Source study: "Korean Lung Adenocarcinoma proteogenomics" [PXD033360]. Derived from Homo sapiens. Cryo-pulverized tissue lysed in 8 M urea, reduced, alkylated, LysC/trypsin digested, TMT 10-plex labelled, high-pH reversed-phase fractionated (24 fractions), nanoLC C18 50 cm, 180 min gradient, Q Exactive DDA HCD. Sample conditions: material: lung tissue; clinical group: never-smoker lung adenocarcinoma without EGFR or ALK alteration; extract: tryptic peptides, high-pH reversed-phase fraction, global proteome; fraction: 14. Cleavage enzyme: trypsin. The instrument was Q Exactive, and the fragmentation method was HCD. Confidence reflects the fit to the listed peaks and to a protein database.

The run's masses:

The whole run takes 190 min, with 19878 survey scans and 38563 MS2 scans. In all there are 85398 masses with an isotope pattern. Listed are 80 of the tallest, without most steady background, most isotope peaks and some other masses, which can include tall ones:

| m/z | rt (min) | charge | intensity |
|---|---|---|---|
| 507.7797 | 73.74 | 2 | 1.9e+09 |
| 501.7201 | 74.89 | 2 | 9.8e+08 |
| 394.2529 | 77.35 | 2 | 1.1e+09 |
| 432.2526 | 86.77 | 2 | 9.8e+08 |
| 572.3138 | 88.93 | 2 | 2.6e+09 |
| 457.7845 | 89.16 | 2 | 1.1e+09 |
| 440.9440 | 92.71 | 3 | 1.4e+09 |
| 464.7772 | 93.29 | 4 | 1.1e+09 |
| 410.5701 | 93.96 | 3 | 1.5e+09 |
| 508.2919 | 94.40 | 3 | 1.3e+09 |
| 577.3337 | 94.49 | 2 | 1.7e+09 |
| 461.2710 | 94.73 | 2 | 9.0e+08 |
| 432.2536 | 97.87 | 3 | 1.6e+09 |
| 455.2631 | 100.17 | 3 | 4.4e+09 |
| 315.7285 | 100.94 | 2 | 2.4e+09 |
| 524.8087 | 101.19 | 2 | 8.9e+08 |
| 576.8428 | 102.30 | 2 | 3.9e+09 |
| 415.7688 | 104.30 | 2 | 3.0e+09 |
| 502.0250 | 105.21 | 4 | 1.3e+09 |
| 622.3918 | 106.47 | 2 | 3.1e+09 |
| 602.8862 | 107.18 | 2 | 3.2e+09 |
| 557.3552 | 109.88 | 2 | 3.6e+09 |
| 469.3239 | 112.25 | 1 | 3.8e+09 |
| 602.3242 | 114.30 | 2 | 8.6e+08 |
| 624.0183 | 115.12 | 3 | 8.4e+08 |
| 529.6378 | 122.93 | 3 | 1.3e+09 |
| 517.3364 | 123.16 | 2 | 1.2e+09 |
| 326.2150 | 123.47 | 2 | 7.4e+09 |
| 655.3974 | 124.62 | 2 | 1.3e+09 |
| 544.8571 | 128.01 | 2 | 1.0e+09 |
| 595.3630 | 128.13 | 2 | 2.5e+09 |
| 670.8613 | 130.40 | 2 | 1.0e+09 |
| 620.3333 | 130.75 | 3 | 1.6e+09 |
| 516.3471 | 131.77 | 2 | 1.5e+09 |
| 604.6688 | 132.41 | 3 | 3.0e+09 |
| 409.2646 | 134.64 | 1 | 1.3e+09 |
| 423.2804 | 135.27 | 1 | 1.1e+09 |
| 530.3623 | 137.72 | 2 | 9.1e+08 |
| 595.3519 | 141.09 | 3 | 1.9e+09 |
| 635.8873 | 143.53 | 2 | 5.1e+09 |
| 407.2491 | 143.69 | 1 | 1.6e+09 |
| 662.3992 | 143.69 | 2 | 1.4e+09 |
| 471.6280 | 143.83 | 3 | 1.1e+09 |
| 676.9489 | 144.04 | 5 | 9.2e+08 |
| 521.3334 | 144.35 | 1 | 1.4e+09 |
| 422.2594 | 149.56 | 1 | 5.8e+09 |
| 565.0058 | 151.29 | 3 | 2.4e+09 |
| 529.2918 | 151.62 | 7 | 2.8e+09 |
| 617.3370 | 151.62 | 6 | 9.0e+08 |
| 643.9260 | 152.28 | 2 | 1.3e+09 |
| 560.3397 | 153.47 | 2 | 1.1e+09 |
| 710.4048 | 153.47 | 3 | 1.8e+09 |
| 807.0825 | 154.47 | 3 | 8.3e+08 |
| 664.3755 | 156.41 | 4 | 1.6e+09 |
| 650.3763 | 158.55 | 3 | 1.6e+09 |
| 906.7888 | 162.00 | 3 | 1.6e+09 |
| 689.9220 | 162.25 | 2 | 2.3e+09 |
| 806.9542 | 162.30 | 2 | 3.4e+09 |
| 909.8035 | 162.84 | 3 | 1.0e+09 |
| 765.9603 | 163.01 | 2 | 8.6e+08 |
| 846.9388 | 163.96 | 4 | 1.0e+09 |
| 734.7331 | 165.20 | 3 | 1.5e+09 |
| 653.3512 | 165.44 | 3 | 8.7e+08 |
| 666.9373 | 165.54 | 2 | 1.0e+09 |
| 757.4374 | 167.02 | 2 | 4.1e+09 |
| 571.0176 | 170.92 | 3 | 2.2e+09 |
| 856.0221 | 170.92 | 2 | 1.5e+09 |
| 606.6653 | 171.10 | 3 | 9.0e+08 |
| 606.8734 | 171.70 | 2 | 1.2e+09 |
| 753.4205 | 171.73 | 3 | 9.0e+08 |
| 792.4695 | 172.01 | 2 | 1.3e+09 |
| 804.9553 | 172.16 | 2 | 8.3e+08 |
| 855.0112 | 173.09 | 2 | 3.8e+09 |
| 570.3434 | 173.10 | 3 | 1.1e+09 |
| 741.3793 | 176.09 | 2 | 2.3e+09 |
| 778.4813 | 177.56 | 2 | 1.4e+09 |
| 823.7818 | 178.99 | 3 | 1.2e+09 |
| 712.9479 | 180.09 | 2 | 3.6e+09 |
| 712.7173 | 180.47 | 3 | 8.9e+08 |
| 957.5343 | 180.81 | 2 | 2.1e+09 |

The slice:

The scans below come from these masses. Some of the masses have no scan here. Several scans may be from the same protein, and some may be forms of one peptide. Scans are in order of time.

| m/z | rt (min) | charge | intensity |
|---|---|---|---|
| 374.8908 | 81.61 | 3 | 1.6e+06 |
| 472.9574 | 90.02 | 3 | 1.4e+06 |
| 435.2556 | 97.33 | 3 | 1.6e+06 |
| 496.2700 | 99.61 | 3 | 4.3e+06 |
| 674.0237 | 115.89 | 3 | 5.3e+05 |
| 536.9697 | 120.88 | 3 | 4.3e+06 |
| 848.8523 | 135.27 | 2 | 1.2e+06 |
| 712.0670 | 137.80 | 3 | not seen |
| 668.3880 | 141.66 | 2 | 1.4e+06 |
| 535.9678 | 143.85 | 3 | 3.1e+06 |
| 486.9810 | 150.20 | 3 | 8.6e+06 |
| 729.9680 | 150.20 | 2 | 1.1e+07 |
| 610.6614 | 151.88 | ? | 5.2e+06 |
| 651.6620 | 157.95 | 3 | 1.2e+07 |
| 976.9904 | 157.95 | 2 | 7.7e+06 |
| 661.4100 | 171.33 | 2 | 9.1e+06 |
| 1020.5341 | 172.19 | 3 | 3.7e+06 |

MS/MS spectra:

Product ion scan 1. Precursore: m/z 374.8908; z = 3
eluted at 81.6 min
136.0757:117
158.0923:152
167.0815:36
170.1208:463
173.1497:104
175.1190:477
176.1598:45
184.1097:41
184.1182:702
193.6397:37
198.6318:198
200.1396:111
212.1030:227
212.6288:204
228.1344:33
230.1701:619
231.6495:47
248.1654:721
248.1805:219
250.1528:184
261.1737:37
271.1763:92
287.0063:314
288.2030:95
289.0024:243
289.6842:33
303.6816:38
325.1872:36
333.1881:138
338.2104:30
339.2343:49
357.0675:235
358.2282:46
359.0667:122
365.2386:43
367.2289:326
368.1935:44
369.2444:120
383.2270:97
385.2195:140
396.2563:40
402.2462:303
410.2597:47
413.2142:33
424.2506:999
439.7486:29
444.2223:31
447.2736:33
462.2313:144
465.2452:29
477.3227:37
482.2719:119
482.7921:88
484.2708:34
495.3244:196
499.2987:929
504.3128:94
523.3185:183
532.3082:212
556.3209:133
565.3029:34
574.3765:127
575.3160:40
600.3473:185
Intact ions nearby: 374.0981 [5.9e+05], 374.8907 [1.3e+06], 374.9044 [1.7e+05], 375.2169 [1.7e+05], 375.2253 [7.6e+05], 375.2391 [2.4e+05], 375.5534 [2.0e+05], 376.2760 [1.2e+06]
Proposed peptides:
- [TMT6plex]-HGVTPNLR [0.99]
Protein: Kynurenine formamidase (AFMID, Q63HM1)
Ion assignments: 158.0923 (y1-NH3), 175.1190 (y1), 184.1097 (int(PN-CO)), 184.1182 (b1 2+), 200.1396 (int(NL-CO)), 212.1030 (int(PN)), 212.6288 (b2 2+), 228.1344 (int(NL)), 230.1701 (whole tag), 250.1528 (y4 2+), 271.1763 (y2-NH3), 288.2030 (y2), 303.6816 (b4-H2O 2+), 325.1872 (int(PNL)), 339.2343 (a1), 367.2289 (b1), 385.2195 (y3-NH3), 396.2563 (a2), 402.2462 (y3), 424.2506 (b2), 482.2719 (y4-NH3), 495.3244 (a3), 499.2987 (y4), 523.3185 (b3), 600.3473 (y5)

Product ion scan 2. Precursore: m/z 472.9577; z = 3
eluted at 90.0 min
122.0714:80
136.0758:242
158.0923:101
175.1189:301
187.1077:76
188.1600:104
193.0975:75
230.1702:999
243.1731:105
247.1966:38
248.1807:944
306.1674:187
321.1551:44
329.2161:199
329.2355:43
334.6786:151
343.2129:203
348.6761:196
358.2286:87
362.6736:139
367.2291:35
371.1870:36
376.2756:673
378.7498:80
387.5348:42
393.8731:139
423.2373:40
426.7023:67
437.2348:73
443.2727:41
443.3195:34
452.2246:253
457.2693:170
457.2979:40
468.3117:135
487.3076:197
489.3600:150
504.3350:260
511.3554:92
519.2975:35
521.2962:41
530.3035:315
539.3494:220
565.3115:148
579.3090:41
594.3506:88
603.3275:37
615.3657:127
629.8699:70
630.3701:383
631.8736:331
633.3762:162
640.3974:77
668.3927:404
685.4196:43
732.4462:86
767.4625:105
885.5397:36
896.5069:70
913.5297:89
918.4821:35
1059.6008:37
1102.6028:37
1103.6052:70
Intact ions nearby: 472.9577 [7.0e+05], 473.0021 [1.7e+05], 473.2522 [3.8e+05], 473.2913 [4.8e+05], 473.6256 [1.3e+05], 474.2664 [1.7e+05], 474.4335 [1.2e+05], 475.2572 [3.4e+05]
Proposed peptides:
- [TMT6plex]-VRAEVEQK[TMT6plex] [0.99]
Protein: Cell division cycle and apoptosis regulator protein 1 (CCAR1, Q8IX12)
Ion assignments: 230.1702 (whole tag), 243.1731 (b2 2+), 329.2355 (b1), 343.2129 (b4 2+), 376.2756 (y1), 457.2693 (b6 2+), 468.3117 (b2-NH3), 487.3076 (y2-NH3), 504.3350 (y2), 521.2962 (b7 2+), 539.3494 (b3-NH3), 615.3657 (y3-H2O), 633.3762 (y3), 668.3927 (b4-NH3), 685.4196 (b4), 732.4462 (y4), 767.4625 (b5-NH3), 885.5397 (a6), 896.5069 (b6-NH3), 913.5297 (b6)

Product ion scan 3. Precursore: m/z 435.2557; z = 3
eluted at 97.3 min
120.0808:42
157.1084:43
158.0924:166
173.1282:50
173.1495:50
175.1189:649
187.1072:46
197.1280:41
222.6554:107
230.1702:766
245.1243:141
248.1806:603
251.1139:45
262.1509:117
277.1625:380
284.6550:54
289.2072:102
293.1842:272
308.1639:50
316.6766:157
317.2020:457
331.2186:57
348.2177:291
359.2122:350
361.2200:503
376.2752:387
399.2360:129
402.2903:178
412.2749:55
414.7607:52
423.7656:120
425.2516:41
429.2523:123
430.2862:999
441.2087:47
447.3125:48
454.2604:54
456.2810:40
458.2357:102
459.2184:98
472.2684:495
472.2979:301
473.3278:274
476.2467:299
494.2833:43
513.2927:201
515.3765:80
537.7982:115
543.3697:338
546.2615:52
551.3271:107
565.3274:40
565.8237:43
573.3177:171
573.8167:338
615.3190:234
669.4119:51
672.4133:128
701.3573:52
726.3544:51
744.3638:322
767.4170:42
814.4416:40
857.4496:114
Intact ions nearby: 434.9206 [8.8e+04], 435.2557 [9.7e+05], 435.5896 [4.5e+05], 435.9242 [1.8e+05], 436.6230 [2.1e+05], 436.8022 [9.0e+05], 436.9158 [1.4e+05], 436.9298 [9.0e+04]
Proposed peptides:
- [TMT6plex]-SLIERDVSR [0.99]
Protein: TBC1 domain family member 17 (TBC1D17, Q9HA65)
Ion assignments: 157.1084 (y1-H2O), 158.0924 (y1-NH3), 175.1189 (y1), 187.1072 (int(VS)), 230.1702 (whole tag), 245.1243 (y2-NH3), 262.1509 (y2), 289.2072 (a1), 308.1639 (y5-NH3 2+), 316.6766 (y5 2+), 317.2020 (b1), 361.2200 (y3), 399.2360 (int(IER)), 402.2903 (a2), 412.2749 (b2-H2O), 414.7607 (b5 2+), 429.2523 (prec-H2O 3+), 430.2862 (b2), 458.2357 (y4-H2O), 459.2184 (y4-NH3), 476.2467 (y4), 494.2833 (y8 2+), 513.2927 (b7-NH3 2+), 515.3765 (a3), 543.3697 (b3), 565.3274 (b8 2+), 565.8237 (b8 2+ M+1), 615.3190 (y5-NH3), 672.4133 (b4), 744.3638 (y6-NH3), 857.4496 (y7-NH3)

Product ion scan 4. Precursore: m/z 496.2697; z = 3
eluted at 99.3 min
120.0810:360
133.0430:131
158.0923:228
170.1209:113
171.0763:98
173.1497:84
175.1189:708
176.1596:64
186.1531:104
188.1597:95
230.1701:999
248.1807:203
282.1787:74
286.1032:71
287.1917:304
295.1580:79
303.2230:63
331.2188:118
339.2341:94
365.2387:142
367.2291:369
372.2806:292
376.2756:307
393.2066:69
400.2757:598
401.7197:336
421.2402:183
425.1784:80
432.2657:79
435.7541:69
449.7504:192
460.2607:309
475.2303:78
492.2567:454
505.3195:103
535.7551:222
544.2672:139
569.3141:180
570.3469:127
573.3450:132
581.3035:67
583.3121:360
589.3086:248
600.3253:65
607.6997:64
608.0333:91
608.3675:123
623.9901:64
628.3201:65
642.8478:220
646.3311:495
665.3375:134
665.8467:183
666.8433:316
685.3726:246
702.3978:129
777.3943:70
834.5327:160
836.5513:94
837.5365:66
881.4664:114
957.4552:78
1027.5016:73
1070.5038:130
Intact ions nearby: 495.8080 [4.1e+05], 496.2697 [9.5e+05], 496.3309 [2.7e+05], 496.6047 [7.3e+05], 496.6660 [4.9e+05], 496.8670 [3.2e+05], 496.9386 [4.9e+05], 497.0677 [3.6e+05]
Proposed peptides:
- [TMT6plex]-GLP[Oxidation]GDRGPP[Oxidation]GFR [0.75]
Protein: Collagen alpha-2(IV) chain (COL4A2, P08572), if the peptide is right
Ion assignments: 120.0810 (immonium F), 158.0923 (y1-NH3), 171.0763 (int(P[Oxidation]G)), 175.1189 (y1), 230.1701 (whole tag), 286.1032 (int(P[Oxidation]GD)), 287.1917 (b1), 295.1580 (y5 2+), 372.2806 (a2), 393.2066 (y7-NH3 2+), 400.2757 (b2), 401.7197 (y7 2+), 421.2402 (b6 2+), 449.7504 (b7 2+), 475.2303 (y4-NH3), 492.2567 (y4), 535.7551 (y10-NH3 2+), 544.2672 (y10 2+), 570.3469 (b4), 583.3121 (b10 2+), 589.3086 (y5), 646.3311 (y6), 685.3726 (b5), 881.4664 (b7-NH3), 957.4552 (y9-NH3), 1070.5038 (y10-NH3)

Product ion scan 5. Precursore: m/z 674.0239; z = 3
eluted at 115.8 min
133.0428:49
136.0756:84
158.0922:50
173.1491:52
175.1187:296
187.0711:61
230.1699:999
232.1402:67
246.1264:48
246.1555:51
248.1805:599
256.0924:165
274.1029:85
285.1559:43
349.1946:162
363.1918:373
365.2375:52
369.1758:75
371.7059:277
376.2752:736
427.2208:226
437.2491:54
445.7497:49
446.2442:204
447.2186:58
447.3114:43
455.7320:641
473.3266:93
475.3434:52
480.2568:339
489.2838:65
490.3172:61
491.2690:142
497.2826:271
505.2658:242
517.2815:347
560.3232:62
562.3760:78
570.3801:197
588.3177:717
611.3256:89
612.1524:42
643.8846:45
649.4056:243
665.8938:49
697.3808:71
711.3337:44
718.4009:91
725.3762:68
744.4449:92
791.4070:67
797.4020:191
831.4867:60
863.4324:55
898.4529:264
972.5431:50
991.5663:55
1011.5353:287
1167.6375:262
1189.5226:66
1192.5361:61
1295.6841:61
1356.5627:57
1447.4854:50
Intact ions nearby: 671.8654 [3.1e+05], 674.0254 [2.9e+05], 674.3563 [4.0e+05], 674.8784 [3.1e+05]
Proposed peptides:
- [TMT6plex]-SEAAHQGVITWNPPQR [0.99]
Protein: Receptor-type tyrosine-protein phosphatase C (PTPRC, P08575)
Ion assignments: 158.0922 (y1-NH3), 175.1187 (y1), 230.1699 (whole tag), 285.1559 (int(QGV)), 363.1918 (b5 2+), 427.2208 (b6 2+), 446.2442 (b2), 447.2186 (b7-NH3 2+), 455.7320 (b7 2+), 480.2568 (y4-NH3), 489.2838 (a3), 497.2826 (y4), 505.2658 (b8 2+), 517.2815 (b3), 560.3232 (a4), 588.3177 (b4), 611.3256 (y5), 697.3808 (a5), 725.3762 (b5), 797.4020 (y6), 898.4529 (y7), 1011.5353 (y8), 1295.6841 (y11)

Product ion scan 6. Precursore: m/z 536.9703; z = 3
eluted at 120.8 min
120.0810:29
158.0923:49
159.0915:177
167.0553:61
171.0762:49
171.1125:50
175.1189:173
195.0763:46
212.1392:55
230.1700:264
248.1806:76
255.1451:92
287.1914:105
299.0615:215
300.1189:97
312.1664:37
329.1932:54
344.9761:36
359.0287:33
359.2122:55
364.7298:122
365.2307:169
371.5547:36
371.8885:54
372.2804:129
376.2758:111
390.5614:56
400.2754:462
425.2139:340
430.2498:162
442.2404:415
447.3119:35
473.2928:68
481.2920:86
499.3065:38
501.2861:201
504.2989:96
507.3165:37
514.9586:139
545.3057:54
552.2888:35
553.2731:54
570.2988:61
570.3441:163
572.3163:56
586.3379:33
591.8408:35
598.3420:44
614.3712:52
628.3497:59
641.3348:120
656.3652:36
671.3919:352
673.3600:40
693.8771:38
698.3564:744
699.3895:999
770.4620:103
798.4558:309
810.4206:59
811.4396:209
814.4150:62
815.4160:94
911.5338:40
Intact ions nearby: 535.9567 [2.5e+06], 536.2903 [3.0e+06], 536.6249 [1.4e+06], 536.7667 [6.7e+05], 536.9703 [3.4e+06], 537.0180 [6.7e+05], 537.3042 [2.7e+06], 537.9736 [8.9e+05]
Proposed peptides:
- [TMT6plex]-GLP[Oxidation]GEVLGAQP[Oxidation]GPR [0.75]
Protein: Collagen alpha-2(IV) chain (COL4A2, P08572), if the peptide is right
Ion assignments: 158.0923 (y1-NH3), 171.0762 (int(P[Oxidation]G)), 171.1125 (int(LG)), 175.1189 (y1), 230.1700 (whole tag), 255.1451 (y2-NH3), 287.1914 (b1), 300.1189 (int(P[Oxidation]GE)), 312.1664 (y3-NH3), 329.1932 (y3), 372.2804 (a2), 400.2754 (b2), 425.2139 (y4-NH3), 442.2404 (y4), 553.2731 (y5-NH3), 570.2988 (y5), 570.3441 (b4), 641.3348 (y6), 671.3919 (a5), 698.3564 (y7), 699.3895 (b5), 770.4620 (a6), 798.4558 (b6), 811.4396 (y8), 911.5338 (b7)

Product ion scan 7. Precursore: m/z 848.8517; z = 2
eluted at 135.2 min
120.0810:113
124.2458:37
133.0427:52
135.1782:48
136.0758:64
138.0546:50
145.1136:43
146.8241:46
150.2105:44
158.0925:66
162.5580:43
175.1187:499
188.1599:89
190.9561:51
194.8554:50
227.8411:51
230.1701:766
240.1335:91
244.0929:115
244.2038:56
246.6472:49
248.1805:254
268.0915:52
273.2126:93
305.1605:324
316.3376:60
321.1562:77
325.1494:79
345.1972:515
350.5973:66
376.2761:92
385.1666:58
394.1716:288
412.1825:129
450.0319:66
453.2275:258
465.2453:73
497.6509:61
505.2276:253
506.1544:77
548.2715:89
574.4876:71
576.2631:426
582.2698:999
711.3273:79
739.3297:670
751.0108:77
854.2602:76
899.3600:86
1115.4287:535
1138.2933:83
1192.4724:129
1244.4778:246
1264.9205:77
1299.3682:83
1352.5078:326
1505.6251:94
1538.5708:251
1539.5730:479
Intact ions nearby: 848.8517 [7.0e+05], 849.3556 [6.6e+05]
Proposed peptides:
- [TMT6plex]-DC[Carbamidomethyl]AYC[Carbamidomethyl]TDEMFR [0.99]
Protein: Integrin beta-4 (ITGB4, P16144)
Ion assignments: 120.0810 (immonium F), 133.0427 (immonium C(cam)), 136.0758 (immonium Y), 158.0925 (y1-NH3), 175.1187 (y1), 230.1701 (whole tag), 305.1605 (y2-NH3), 345.1972 (b1), 453.2275 (y3), 505.2276 (b2), 506.1544 (int(C[Carbamidomethyl]TDE)), 548.2715 (a3), 576.2631 (b3), 582.2698 (y4), 739.3297 (b4), 899.3600 (b5), 1115.4287 (b7), 1192.4724 (y9), 1244.4778 (b8), 1352.5078 (y10)

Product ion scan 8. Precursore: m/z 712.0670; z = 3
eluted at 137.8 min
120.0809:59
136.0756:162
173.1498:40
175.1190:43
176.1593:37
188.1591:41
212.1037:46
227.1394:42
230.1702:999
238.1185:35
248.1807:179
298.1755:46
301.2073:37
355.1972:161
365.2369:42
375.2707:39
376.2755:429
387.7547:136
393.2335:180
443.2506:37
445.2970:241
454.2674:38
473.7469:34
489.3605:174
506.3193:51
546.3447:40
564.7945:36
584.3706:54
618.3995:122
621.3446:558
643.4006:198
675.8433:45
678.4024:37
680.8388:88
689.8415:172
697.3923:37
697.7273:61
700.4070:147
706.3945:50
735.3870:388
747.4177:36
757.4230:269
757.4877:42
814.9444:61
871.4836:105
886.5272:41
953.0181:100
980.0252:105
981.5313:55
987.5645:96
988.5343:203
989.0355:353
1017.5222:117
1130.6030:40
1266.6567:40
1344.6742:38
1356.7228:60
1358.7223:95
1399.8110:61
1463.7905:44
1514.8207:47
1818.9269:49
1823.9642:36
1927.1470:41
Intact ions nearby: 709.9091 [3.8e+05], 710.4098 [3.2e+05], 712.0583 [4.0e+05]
Proposed peptides:
- [TMT6plex]-YLDNPNALTERELK[TMT6plex] [0.99]
Protein: KN motif and ankyrin repeat domain-containing protein 2 (KANK2, Q63ZY3)
Ion assignments: 136.0756 (immonium Y), 212.1037 (int(NP)), 230.1702 (whole tag), 365.2369 (a1), 376.2755 (y1), 387.7547 (y4 2+), 393.2335 (b1), 489.3605 (y2), 506.3193 (b2), 618.3995 (y3), 621.3446 (b3), 700.4070 (y10 2+), 706.3945 (prec-NH3 3+), 735.3870 (b4), 757.4230 (y11 2+), 814.9444 (y12 2+), 871.4836 (y13 2+), 886.5272 (y5-NH3), 987.5645 (y6-NH3), 1017.5222 (b7), 1130.6030 (b8), 1399.8110 (y10)

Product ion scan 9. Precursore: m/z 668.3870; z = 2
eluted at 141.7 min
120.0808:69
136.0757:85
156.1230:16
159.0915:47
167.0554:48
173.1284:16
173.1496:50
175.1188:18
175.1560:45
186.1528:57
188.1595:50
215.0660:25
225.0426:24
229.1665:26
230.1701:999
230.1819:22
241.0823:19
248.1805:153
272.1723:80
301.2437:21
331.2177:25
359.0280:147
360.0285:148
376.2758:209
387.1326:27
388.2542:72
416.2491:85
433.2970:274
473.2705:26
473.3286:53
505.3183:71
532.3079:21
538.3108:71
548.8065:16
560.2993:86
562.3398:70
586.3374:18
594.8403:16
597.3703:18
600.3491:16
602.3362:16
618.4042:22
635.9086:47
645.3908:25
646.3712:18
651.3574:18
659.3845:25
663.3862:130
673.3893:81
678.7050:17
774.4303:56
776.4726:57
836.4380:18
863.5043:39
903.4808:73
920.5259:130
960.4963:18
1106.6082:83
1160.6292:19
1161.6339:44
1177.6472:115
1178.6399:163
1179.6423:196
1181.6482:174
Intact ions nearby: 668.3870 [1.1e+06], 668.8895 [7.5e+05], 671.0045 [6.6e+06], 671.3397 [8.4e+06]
Proposed peptides:
- [TMT6plex]-WGSLTEGK[TMT6plex] [0.99]
Protein: Triple functional domain protein (TRIO, O75962)
Ion assignments: 159.0915 (immonium W), 230.1701 (whole tag), 376.2758 (y1), 388.2542 (a1), 416.2491 (b1), 433.2970 (y2), 473.2705 (b2), 532.3079 (a3), 560.2993 (b3), 562.3398 (y3), 645.3908 (a4), 659.3845 (prec-H2O 2+), 663.3862 (y4), 673.3893 (b4), 774.4303 (b5), 776.4726 (y5), 863.5043 (y6), 903.4808 (b6), 920.5259 (y7), 960.4963 (b7)

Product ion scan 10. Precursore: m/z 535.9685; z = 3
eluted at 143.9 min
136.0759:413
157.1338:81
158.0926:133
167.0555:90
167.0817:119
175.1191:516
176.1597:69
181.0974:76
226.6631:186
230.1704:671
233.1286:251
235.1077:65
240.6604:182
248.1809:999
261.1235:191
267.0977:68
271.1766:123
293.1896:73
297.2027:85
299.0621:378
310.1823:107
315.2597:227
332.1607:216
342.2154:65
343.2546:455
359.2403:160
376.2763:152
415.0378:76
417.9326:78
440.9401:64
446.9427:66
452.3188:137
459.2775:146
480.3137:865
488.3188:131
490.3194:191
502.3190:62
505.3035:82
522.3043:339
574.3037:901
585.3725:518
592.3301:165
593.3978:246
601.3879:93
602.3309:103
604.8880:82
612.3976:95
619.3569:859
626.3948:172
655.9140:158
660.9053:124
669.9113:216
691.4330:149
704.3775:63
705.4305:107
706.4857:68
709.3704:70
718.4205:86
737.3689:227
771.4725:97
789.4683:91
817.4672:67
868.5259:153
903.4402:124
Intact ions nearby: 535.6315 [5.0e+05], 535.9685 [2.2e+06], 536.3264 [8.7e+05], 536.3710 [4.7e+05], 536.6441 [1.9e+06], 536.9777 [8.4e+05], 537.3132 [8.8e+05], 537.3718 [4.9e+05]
Proposed peptides:
- [TMT6plex]-TQDYPSVPTLVR as its M+1 isotope [0.99]
Protein: Integrin beta-4 (ITGB4, P16144)
Ion assignments: 136.0759 (immonium Y), 158.0926 (y1-NH3), 175.1191 (y1), 230.1704 (whole tag), 293.1896 (y5 2+), 459.2775 (b2), 488.3188 (y4), 574.3037 (b3), 585.3725 (y5), 709.3704 (a4), 737.3689 (b4), 771.4725 (y7), 868.5259 (y8), 903.4402 (b6-H2O)

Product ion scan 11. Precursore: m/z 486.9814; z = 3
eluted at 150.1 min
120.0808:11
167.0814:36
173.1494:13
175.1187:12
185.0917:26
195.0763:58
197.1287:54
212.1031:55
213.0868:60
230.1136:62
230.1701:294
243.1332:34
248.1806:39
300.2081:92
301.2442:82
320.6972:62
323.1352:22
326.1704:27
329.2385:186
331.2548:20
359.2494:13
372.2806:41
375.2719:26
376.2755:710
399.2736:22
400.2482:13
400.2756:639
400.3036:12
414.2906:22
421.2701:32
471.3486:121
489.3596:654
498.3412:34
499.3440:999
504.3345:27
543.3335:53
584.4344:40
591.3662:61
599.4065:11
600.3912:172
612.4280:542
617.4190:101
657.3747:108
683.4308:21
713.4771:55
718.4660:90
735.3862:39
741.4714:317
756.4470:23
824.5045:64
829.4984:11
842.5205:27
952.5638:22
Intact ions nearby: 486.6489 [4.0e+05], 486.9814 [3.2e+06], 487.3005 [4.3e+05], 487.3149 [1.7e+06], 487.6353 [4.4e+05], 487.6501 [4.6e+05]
Proposed peptides:
- [TMT6plex]-VAVLETQLK[TMT6plex] [0.99]
Protein: KN motif and ankyrin repeat domain-containing protein 2 (KANK2, Q63ZY3)
Ion assignments: 212.1031 (int(TQ-H2O)), 230.1136 (int(TQ)), 230.1701 (whole tag), 243.1332 (int(LE)), 301.2442 (a1), 329.2385 (b1), 359.2494 (y1-NH3), 372.2806 (a2), 376.2755 (y1), 400.2756 (b2), 471.3486 (a3), 489.3596 (y2), 499.3440 (b3), 584.4344 (a4), 599.4065 (y3-H2O), 600.3912 (y3-NH3), 612.4280 (b4), 617.4190 (y3), 713.4771 (a5), 718.4660 (y4), 741.4714 (b5), 824.5045 (b6-H2O), 829.4984 (y5-H2O), 842.5205 (b6), 952.5638 (b7-H2O)

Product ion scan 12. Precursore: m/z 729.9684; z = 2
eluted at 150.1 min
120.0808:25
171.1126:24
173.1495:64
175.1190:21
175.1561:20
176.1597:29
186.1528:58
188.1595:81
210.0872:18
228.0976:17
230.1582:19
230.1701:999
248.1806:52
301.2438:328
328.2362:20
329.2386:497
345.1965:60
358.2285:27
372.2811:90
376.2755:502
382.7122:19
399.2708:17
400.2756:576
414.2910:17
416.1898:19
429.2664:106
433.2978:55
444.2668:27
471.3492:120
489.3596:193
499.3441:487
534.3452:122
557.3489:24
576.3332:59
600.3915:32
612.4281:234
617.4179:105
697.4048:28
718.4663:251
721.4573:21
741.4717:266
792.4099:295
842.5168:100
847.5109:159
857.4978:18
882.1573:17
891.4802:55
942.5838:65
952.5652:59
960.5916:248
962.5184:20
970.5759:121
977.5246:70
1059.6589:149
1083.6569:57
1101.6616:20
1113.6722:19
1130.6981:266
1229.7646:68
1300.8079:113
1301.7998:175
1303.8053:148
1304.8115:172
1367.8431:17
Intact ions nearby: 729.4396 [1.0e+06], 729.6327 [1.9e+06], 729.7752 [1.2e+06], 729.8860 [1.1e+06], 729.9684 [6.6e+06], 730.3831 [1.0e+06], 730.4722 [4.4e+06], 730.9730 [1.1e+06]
Same neutral mass as scan 11, in a different charge state and at about the same time. Shared peaks include scan 11's b3, b4, b5, b6, y1, y2, y3 and y4.
Proposed peptides:
- [TMT6plex]-VAVLETQLK[TMT6plex] [0.99]
Protein: KN motif and ankyrin repeat domain-containing protein 2 (KANK2, Q63ZY3)
Ion assignments: 171.1126 (int(AV)), 230.1701 (whole tag), 301.2438 (a1), 329.2386 (b1), 372.2811 (a2), 376.2755 (y1), 400.2756 (b2), 471.3492 (a3), 489.3596 (y2), 499.3441 (b3), 600.3915 (y3-NH3), 612.4281 (b4), 617.4179 (y3), 718.4663 (y4), 721.4573 (prec-NH3 2+), 741.4717 (b5), 842.5168 (b6), 847.5109 (y5), 942.5838 (y6-H2O), 952.5652 (b7-H2O), 960.5916 (y6), 970.5759 (b7), 1059.6589 (y7), 1083.6569 (b8), 1113.6722 (y8-NH3), 1130.6981 (y8)

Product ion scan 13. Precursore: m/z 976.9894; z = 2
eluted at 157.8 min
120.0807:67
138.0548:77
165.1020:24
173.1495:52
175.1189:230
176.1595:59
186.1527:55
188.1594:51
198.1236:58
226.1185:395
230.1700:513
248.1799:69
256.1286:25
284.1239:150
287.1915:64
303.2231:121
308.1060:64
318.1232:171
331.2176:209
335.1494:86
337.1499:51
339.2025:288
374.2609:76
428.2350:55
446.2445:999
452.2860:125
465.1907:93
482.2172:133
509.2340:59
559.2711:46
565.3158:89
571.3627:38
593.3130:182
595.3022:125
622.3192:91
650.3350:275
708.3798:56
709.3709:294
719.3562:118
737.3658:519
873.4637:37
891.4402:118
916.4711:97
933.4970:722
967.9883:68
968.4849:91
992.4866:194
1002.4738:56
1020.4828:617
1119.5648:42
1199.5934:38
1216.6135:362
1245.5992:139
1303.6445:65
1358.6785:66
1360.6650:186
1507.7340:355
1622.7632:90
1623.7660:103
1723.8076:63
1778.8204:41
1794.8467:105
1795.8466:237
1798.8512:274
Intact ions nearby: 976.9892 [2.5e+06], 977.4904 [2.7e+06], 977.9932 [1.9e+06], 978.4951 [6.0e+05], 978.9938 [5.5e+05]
Proposed peptides:
- [TMT6plex]-TDFGSPGEPQIIFC[Carbamidomethyl]R [0.99]
Protein: Receptor-type tyrosine-protein phosphatase C (PTPRC, P08575)
Ion assignments: 120.0807 (immonium F), 175.1189 (y1), 198.1236 (int(PQ-CO)), 226.1185 (int(PQ)), 230.1700 (whole tag), 284.1239 (int(PGE)), 303.2231 (a1), 308.1060 (int(FC[Carbamidomethyl])), 318.1232 (y2-NH3), 331.2176 (b1), 335.1494 (y2), 339.2025 (int(PQI)), 428.2350 (b2-H2O), 446.2445 (b2), 452.2860 (int(PQII)), 465.1907 (y3-NH3), 482.2172 (y3), 509.2340 (int(PGEPQ)), 565.3158 (a3), 593.3130 (b3), 595.3022 (y4), 622.3192 (int(PGEPQI)), 650.3350 (b4), 708.3798 (y5), 709.3709 (a5), 719.3562 (b5-H2O), 737.3658 (b5), 891.4402 (b7), 916.4711 (y7-NH3), 933.4970 (y7), 967.9883 (prec-H2O 2+), 968.4849 (prec-NH3 2+), 992.4866 (a8), 1002.4738 (b8-H2O), 1020.4828 (b8), 1119.5648 (y9), 1199.5934 (y10-NH3), 1216.6135 (y10), 1245.5992 (b10), 1303.6445 (y11), 1358.6785 (b11), 1360.6650 (y12), 1507.7340 (y13), 1622.7632 (y14), 1623.7660 (y14 M+1)

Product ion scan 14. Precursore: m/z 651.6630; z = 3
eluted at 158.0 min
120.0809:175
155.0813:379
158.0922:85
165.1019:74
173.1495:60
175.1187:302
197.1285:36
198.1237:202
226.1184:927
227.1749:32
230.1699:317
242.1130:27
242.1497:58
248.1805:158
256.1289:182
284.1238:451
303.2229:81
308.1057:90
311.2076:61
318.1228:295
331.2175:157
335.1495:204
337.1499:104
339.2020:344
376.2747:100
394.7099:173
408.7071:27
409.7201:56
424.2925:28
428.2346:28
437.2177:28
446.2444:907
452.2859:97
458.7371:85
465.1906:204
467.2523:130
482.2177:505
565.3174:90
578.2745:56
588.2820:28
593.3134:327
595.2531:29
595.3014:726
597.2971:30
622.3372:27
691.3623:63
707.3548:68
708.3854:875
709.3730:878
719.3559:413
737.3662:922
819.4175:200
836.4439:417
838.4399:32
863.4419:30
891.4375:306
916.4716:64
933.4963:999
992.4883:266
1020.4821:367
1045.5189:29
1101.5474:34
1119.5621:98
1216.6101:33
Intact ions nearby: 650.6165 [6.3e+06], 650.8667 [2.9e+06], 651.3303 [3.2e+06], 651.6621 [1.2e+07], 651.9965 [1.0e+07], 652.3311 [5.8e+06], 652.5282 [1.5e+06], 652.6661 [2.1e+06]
Same neutral mass as scan 13, in a different charge state and at about the same time. Recurring here: that scan's y1, y2, y3, y4, y5, y7, y9 and y10.
Proposed peptides:
- [TMT6plex]-TDFGSPGEPQIIFC[Carbamidomethyl]R [0.99]
Protein: Receptor-type tyrosine-protein phosphatase C (PTPRC, P08575)
Ion assignments: 120.0809 (immonium F), 155.0813 (int(PG)), 158.0922 (y1-NH3), 175.1187 (y1), 198.1237 (int(PQ-CO)), 226.1184 (int(PQ)), 227.1749 (int(II)), 230.1699 (whole tag), 242.1130 (int(GSP)), 242.1497 (int(QI)), 284.1238 (int(PGE)), 303.2229 (a1), 308.1057 (int(FC[Carbamidomethyl])), 318.1228 (y2-NH3), 331.2175 (b1), 335.1495 (y2), 339.2020 (int(PQI)), 428.2346 (b2-H2O), 446.2444 (b2), 452.2859 (int(PQII)), 458.7371 (y7-NH3 2+), 465.1906 (y3-NH3), 467.2523 (y7 2+), 482.2177 (y3), 565.3174 (a3), 578.2745 (y4-NH3), 593.3134 (b3), 595.3014 (y4), 691.3623 (y5-NH3), 708.3854 (y5), 709.3730 (a5), 719.3559 (b5-H2O), 737.3662 (b5), 819.4175 (y6-NH3), 836.4439 (y6), 863.4419 (a7), 891.4375 (b7), 916.4716 (y7-NH3), 933.4963 (y7), 992.4883 (a8), 1020.4821 (b8), 1045.5189 (y8-NH3), 1101.5474 (y9-H2O), 1119.5621 (y9), 1216.6101 (y10)

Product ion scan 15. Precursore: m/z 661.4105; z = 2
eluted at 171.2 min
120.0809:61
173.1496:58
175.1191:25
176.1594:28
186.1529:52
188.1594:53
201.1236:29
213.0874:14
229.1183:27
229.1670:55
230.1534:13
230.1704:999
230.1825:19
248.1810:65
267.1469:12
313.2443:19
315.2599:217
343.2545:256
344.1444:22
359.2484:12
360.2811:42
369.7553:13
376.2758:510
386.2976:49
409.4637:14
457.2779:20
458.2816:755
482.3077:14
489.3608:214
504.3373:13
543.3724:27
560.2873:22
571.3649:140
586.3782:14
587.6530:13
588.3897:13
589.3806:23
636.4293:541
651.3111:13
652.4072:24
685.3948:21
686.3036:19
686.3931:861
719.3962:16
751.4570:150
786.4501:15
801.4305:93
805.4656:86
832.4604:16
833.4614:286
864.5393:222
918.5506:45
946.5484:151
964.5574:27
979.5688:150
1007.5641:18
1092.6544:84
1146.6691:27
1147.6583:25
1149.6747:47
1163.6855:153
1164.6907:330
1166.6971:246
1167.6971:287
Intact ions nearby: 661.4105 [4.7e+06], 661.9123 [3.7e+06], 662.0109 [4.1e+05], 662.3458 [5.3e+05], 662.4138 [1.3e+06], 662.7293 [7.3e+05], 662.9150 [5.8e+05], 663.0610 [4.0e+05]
Proposed peptides:
- [TMT6plex]-LDLDFLK[TMT6plex] [0.99]
Protein: KN motif and ankyrin repeat domain-containing protein 2 (KANK2, Q63ZY3) (or a close relative)
Ion assignments: 120.0809 (immonium F), 201.1236 (int(DL-CO)), 229.1183 (int(DL)), 230.1704 (whole tag), 315.2599 (a1), 343.2545 (b1), 344.1444 (int(DLD)), 359.2484 (y1-NH3), 376.2758 (y1), 458.2816 (b2), 489.3608 (y2), 543.3724 (a3), 571.3649 (b3), 636.4293 (y3), 652.4072 (prec-H2O 2+), 686.3931 (b4), 751.4570 (y4), 805.4656 (a5), 833.4614 (b5), 864.5393 (y5), 918.5506 (a6), 946.5484 (b6), 979.5688 (y6)

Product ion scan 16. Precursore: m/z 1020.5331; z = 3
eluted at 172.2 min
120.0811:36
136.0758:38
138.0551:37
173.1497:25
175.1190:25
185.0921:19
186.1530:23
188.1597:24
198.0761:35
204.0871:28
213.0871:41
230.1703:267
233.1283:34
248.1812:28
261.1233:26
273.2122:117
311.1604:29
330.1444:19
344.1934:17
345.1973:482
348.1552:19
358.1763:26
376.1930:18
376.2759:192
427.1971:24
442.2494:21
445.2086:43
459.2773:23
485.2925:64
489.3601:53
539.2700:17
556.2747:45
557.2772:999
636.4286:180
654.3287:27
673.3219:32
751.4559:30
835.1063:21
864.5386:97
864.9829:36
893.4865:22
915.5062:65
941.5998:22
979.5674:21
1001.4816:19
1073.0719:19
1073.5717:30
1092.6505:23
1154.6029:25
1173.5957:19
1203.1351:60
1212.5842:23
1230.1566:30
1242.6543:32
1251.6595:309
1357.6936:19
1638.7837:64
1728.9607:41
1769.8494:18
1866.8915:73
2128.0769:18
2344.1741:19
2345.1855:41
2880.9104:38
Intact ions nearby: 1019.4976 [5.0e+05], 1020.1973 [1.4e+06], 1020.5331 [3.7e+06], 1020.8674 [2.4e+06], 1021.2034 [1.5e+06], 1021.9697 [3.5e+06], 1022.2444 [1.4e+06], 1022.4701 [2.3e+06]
Proposed peptides:
- [TMT6plex]-DPDPPYSVETPYGYRLDLDFLK[TMT6plex] as its M+1 isotope [0.99]
Protein: KN motif and ankyrin repeat domain-containing protein 2 (KANK2, Q63ZY3)
Ion assignments: 120.0811 (immonium F), 136.0758 (immonium Y), 185.0921 (int(PD-CO)), 213.0871 (int(PD)), 230.1703 (whole tag), 233.1283 (int(PY-CO)), 261.1233 (int(PY)), 330.1444 (int(PYS-H2O)), 345.1973 (b1), 348.1552 (int(PYS)), 358.1763 (int(PPY)), 376.2759 (y1), 442.2494 (b2), 445.2086 (int(PPYS)), 489.3601 (y2), 539.2700 (b3-H2O), 557.2772 (b3), 636.4286 (y3), 654.3287 (b4), 673.3219 (int(PPYSVE)), 751.4559 (y4), 864.5386 (y5), 864.9829 (y12 2+), 915.5062 (y13 2+), 979.5674 (y6), 1001.4816 (b7), 1073.0719 (y16 2+), 1073.5717 (y16 2+ M+1), 1092.6505 (y7), 1154.6029 (y17 2+), 1203.1351 (y18 2+), 1242.6543 (y19-H2O 2+), 1251.6595 (y19 2+), 1357.6936 (y21 2+), 1728.9607 (y12)

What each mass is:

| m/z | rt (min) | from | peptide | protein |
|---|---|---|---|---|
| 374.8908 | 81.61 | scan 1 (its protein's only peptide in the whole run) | [TMT6plex]-HGVTPNLR | AFMID (rests on one peptide) |
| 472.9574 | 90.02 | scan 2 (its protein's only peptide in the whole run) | [TMT6plex]-VRAEVEQK[TMT6plex] | CCAR1 (rests on one peptide) |
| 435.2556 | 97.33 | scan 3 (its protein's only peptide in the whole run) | [TMT6plex]-SLIERDVSR | TBC1D17 (rests on one peptide) |
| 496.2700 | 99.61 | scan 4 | [TMT6plex]-GLP[Oxidation]GDRGPP[Oxidation]GFR (uncertain) | COL4A2, if the peptide is right |
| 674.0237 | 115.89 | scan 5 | [TMT6plex]-SEAAHQGVITWNPPQR | PTPRC |
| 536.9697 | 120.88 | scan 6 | [TMT6plex]-GLP[Oxidation]GEVLGAQP[Oxidation]GPR (uncertain) | COL4A2, if the peptide is right |
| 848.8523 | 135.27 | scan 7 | [TMT6plex]-DC[Carbamidomethyl]AYC[Carbamidomethyl]TDEMFR | ITGB4 |
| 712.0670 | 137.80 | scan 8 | [TMT6plex]-YLDNPNALTERELK[TMT6plex] | KANK2 |
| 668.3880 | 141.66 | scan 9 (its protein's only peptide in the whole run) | [TMT6plex]-WGSLTEGK[TMT6plex] | TRIO (rests on one peptide) |
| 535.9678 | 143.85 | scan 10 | [TMT6plex]-TQDYPSVPTLVR as its M+1 isotope | ITGB4 |
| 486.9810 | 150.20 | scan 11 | [TMT6plex]-VAVLETQLK[TMT6plex] | KANK2 |
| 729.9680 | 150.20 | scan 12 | [TMT6plex]-VAVLETQLK[TMT6plex] | KANK2 |
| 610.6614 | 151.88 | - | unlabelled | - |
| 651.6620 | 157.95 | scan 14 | [TMT6plex]-TDFGSPGEPQIIFC[Carbamidomethyl]R | PTPRC |
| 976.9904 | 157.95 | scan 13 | [TMT6plex]-TDFGSPGEPQIIFC[Carbamidomethyl]R | PTPRC |
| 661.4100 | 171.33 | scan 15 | [TMT6plex]-LDLDFLK[TMT6plex] | KANK2 (or a close relative) |
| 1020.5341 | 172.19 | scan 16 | [TMT6plex]-DPDPPYSVETPYGYRLDLDFLK[TMT6plex] as its M+1 isotope | KANK2 |

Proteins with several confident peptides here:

- Scans 5, 13 and 14: 2 peptides of Receptor-type tyrosine-protein phosphatase C (PTPRC, P08575). These scans cover residues 387-417 of its 1306 residues.
- Scans 7 and 10: 2 peptides of Integrin beta-4 (ITGB4, P16144). These scans cover residues 47-57 and 301-312 of its 1822 residues.
- Scans 8, 11, 12, 15 and 16: 4 peptides of KN motif and ankyrin repeat domain-containing protein 2 (KANK2, Q63ZY3). These scans cover residues 27-48, 289-297 and 604-617 of its 851 residues. 1 of the peptides could also come from a close relative.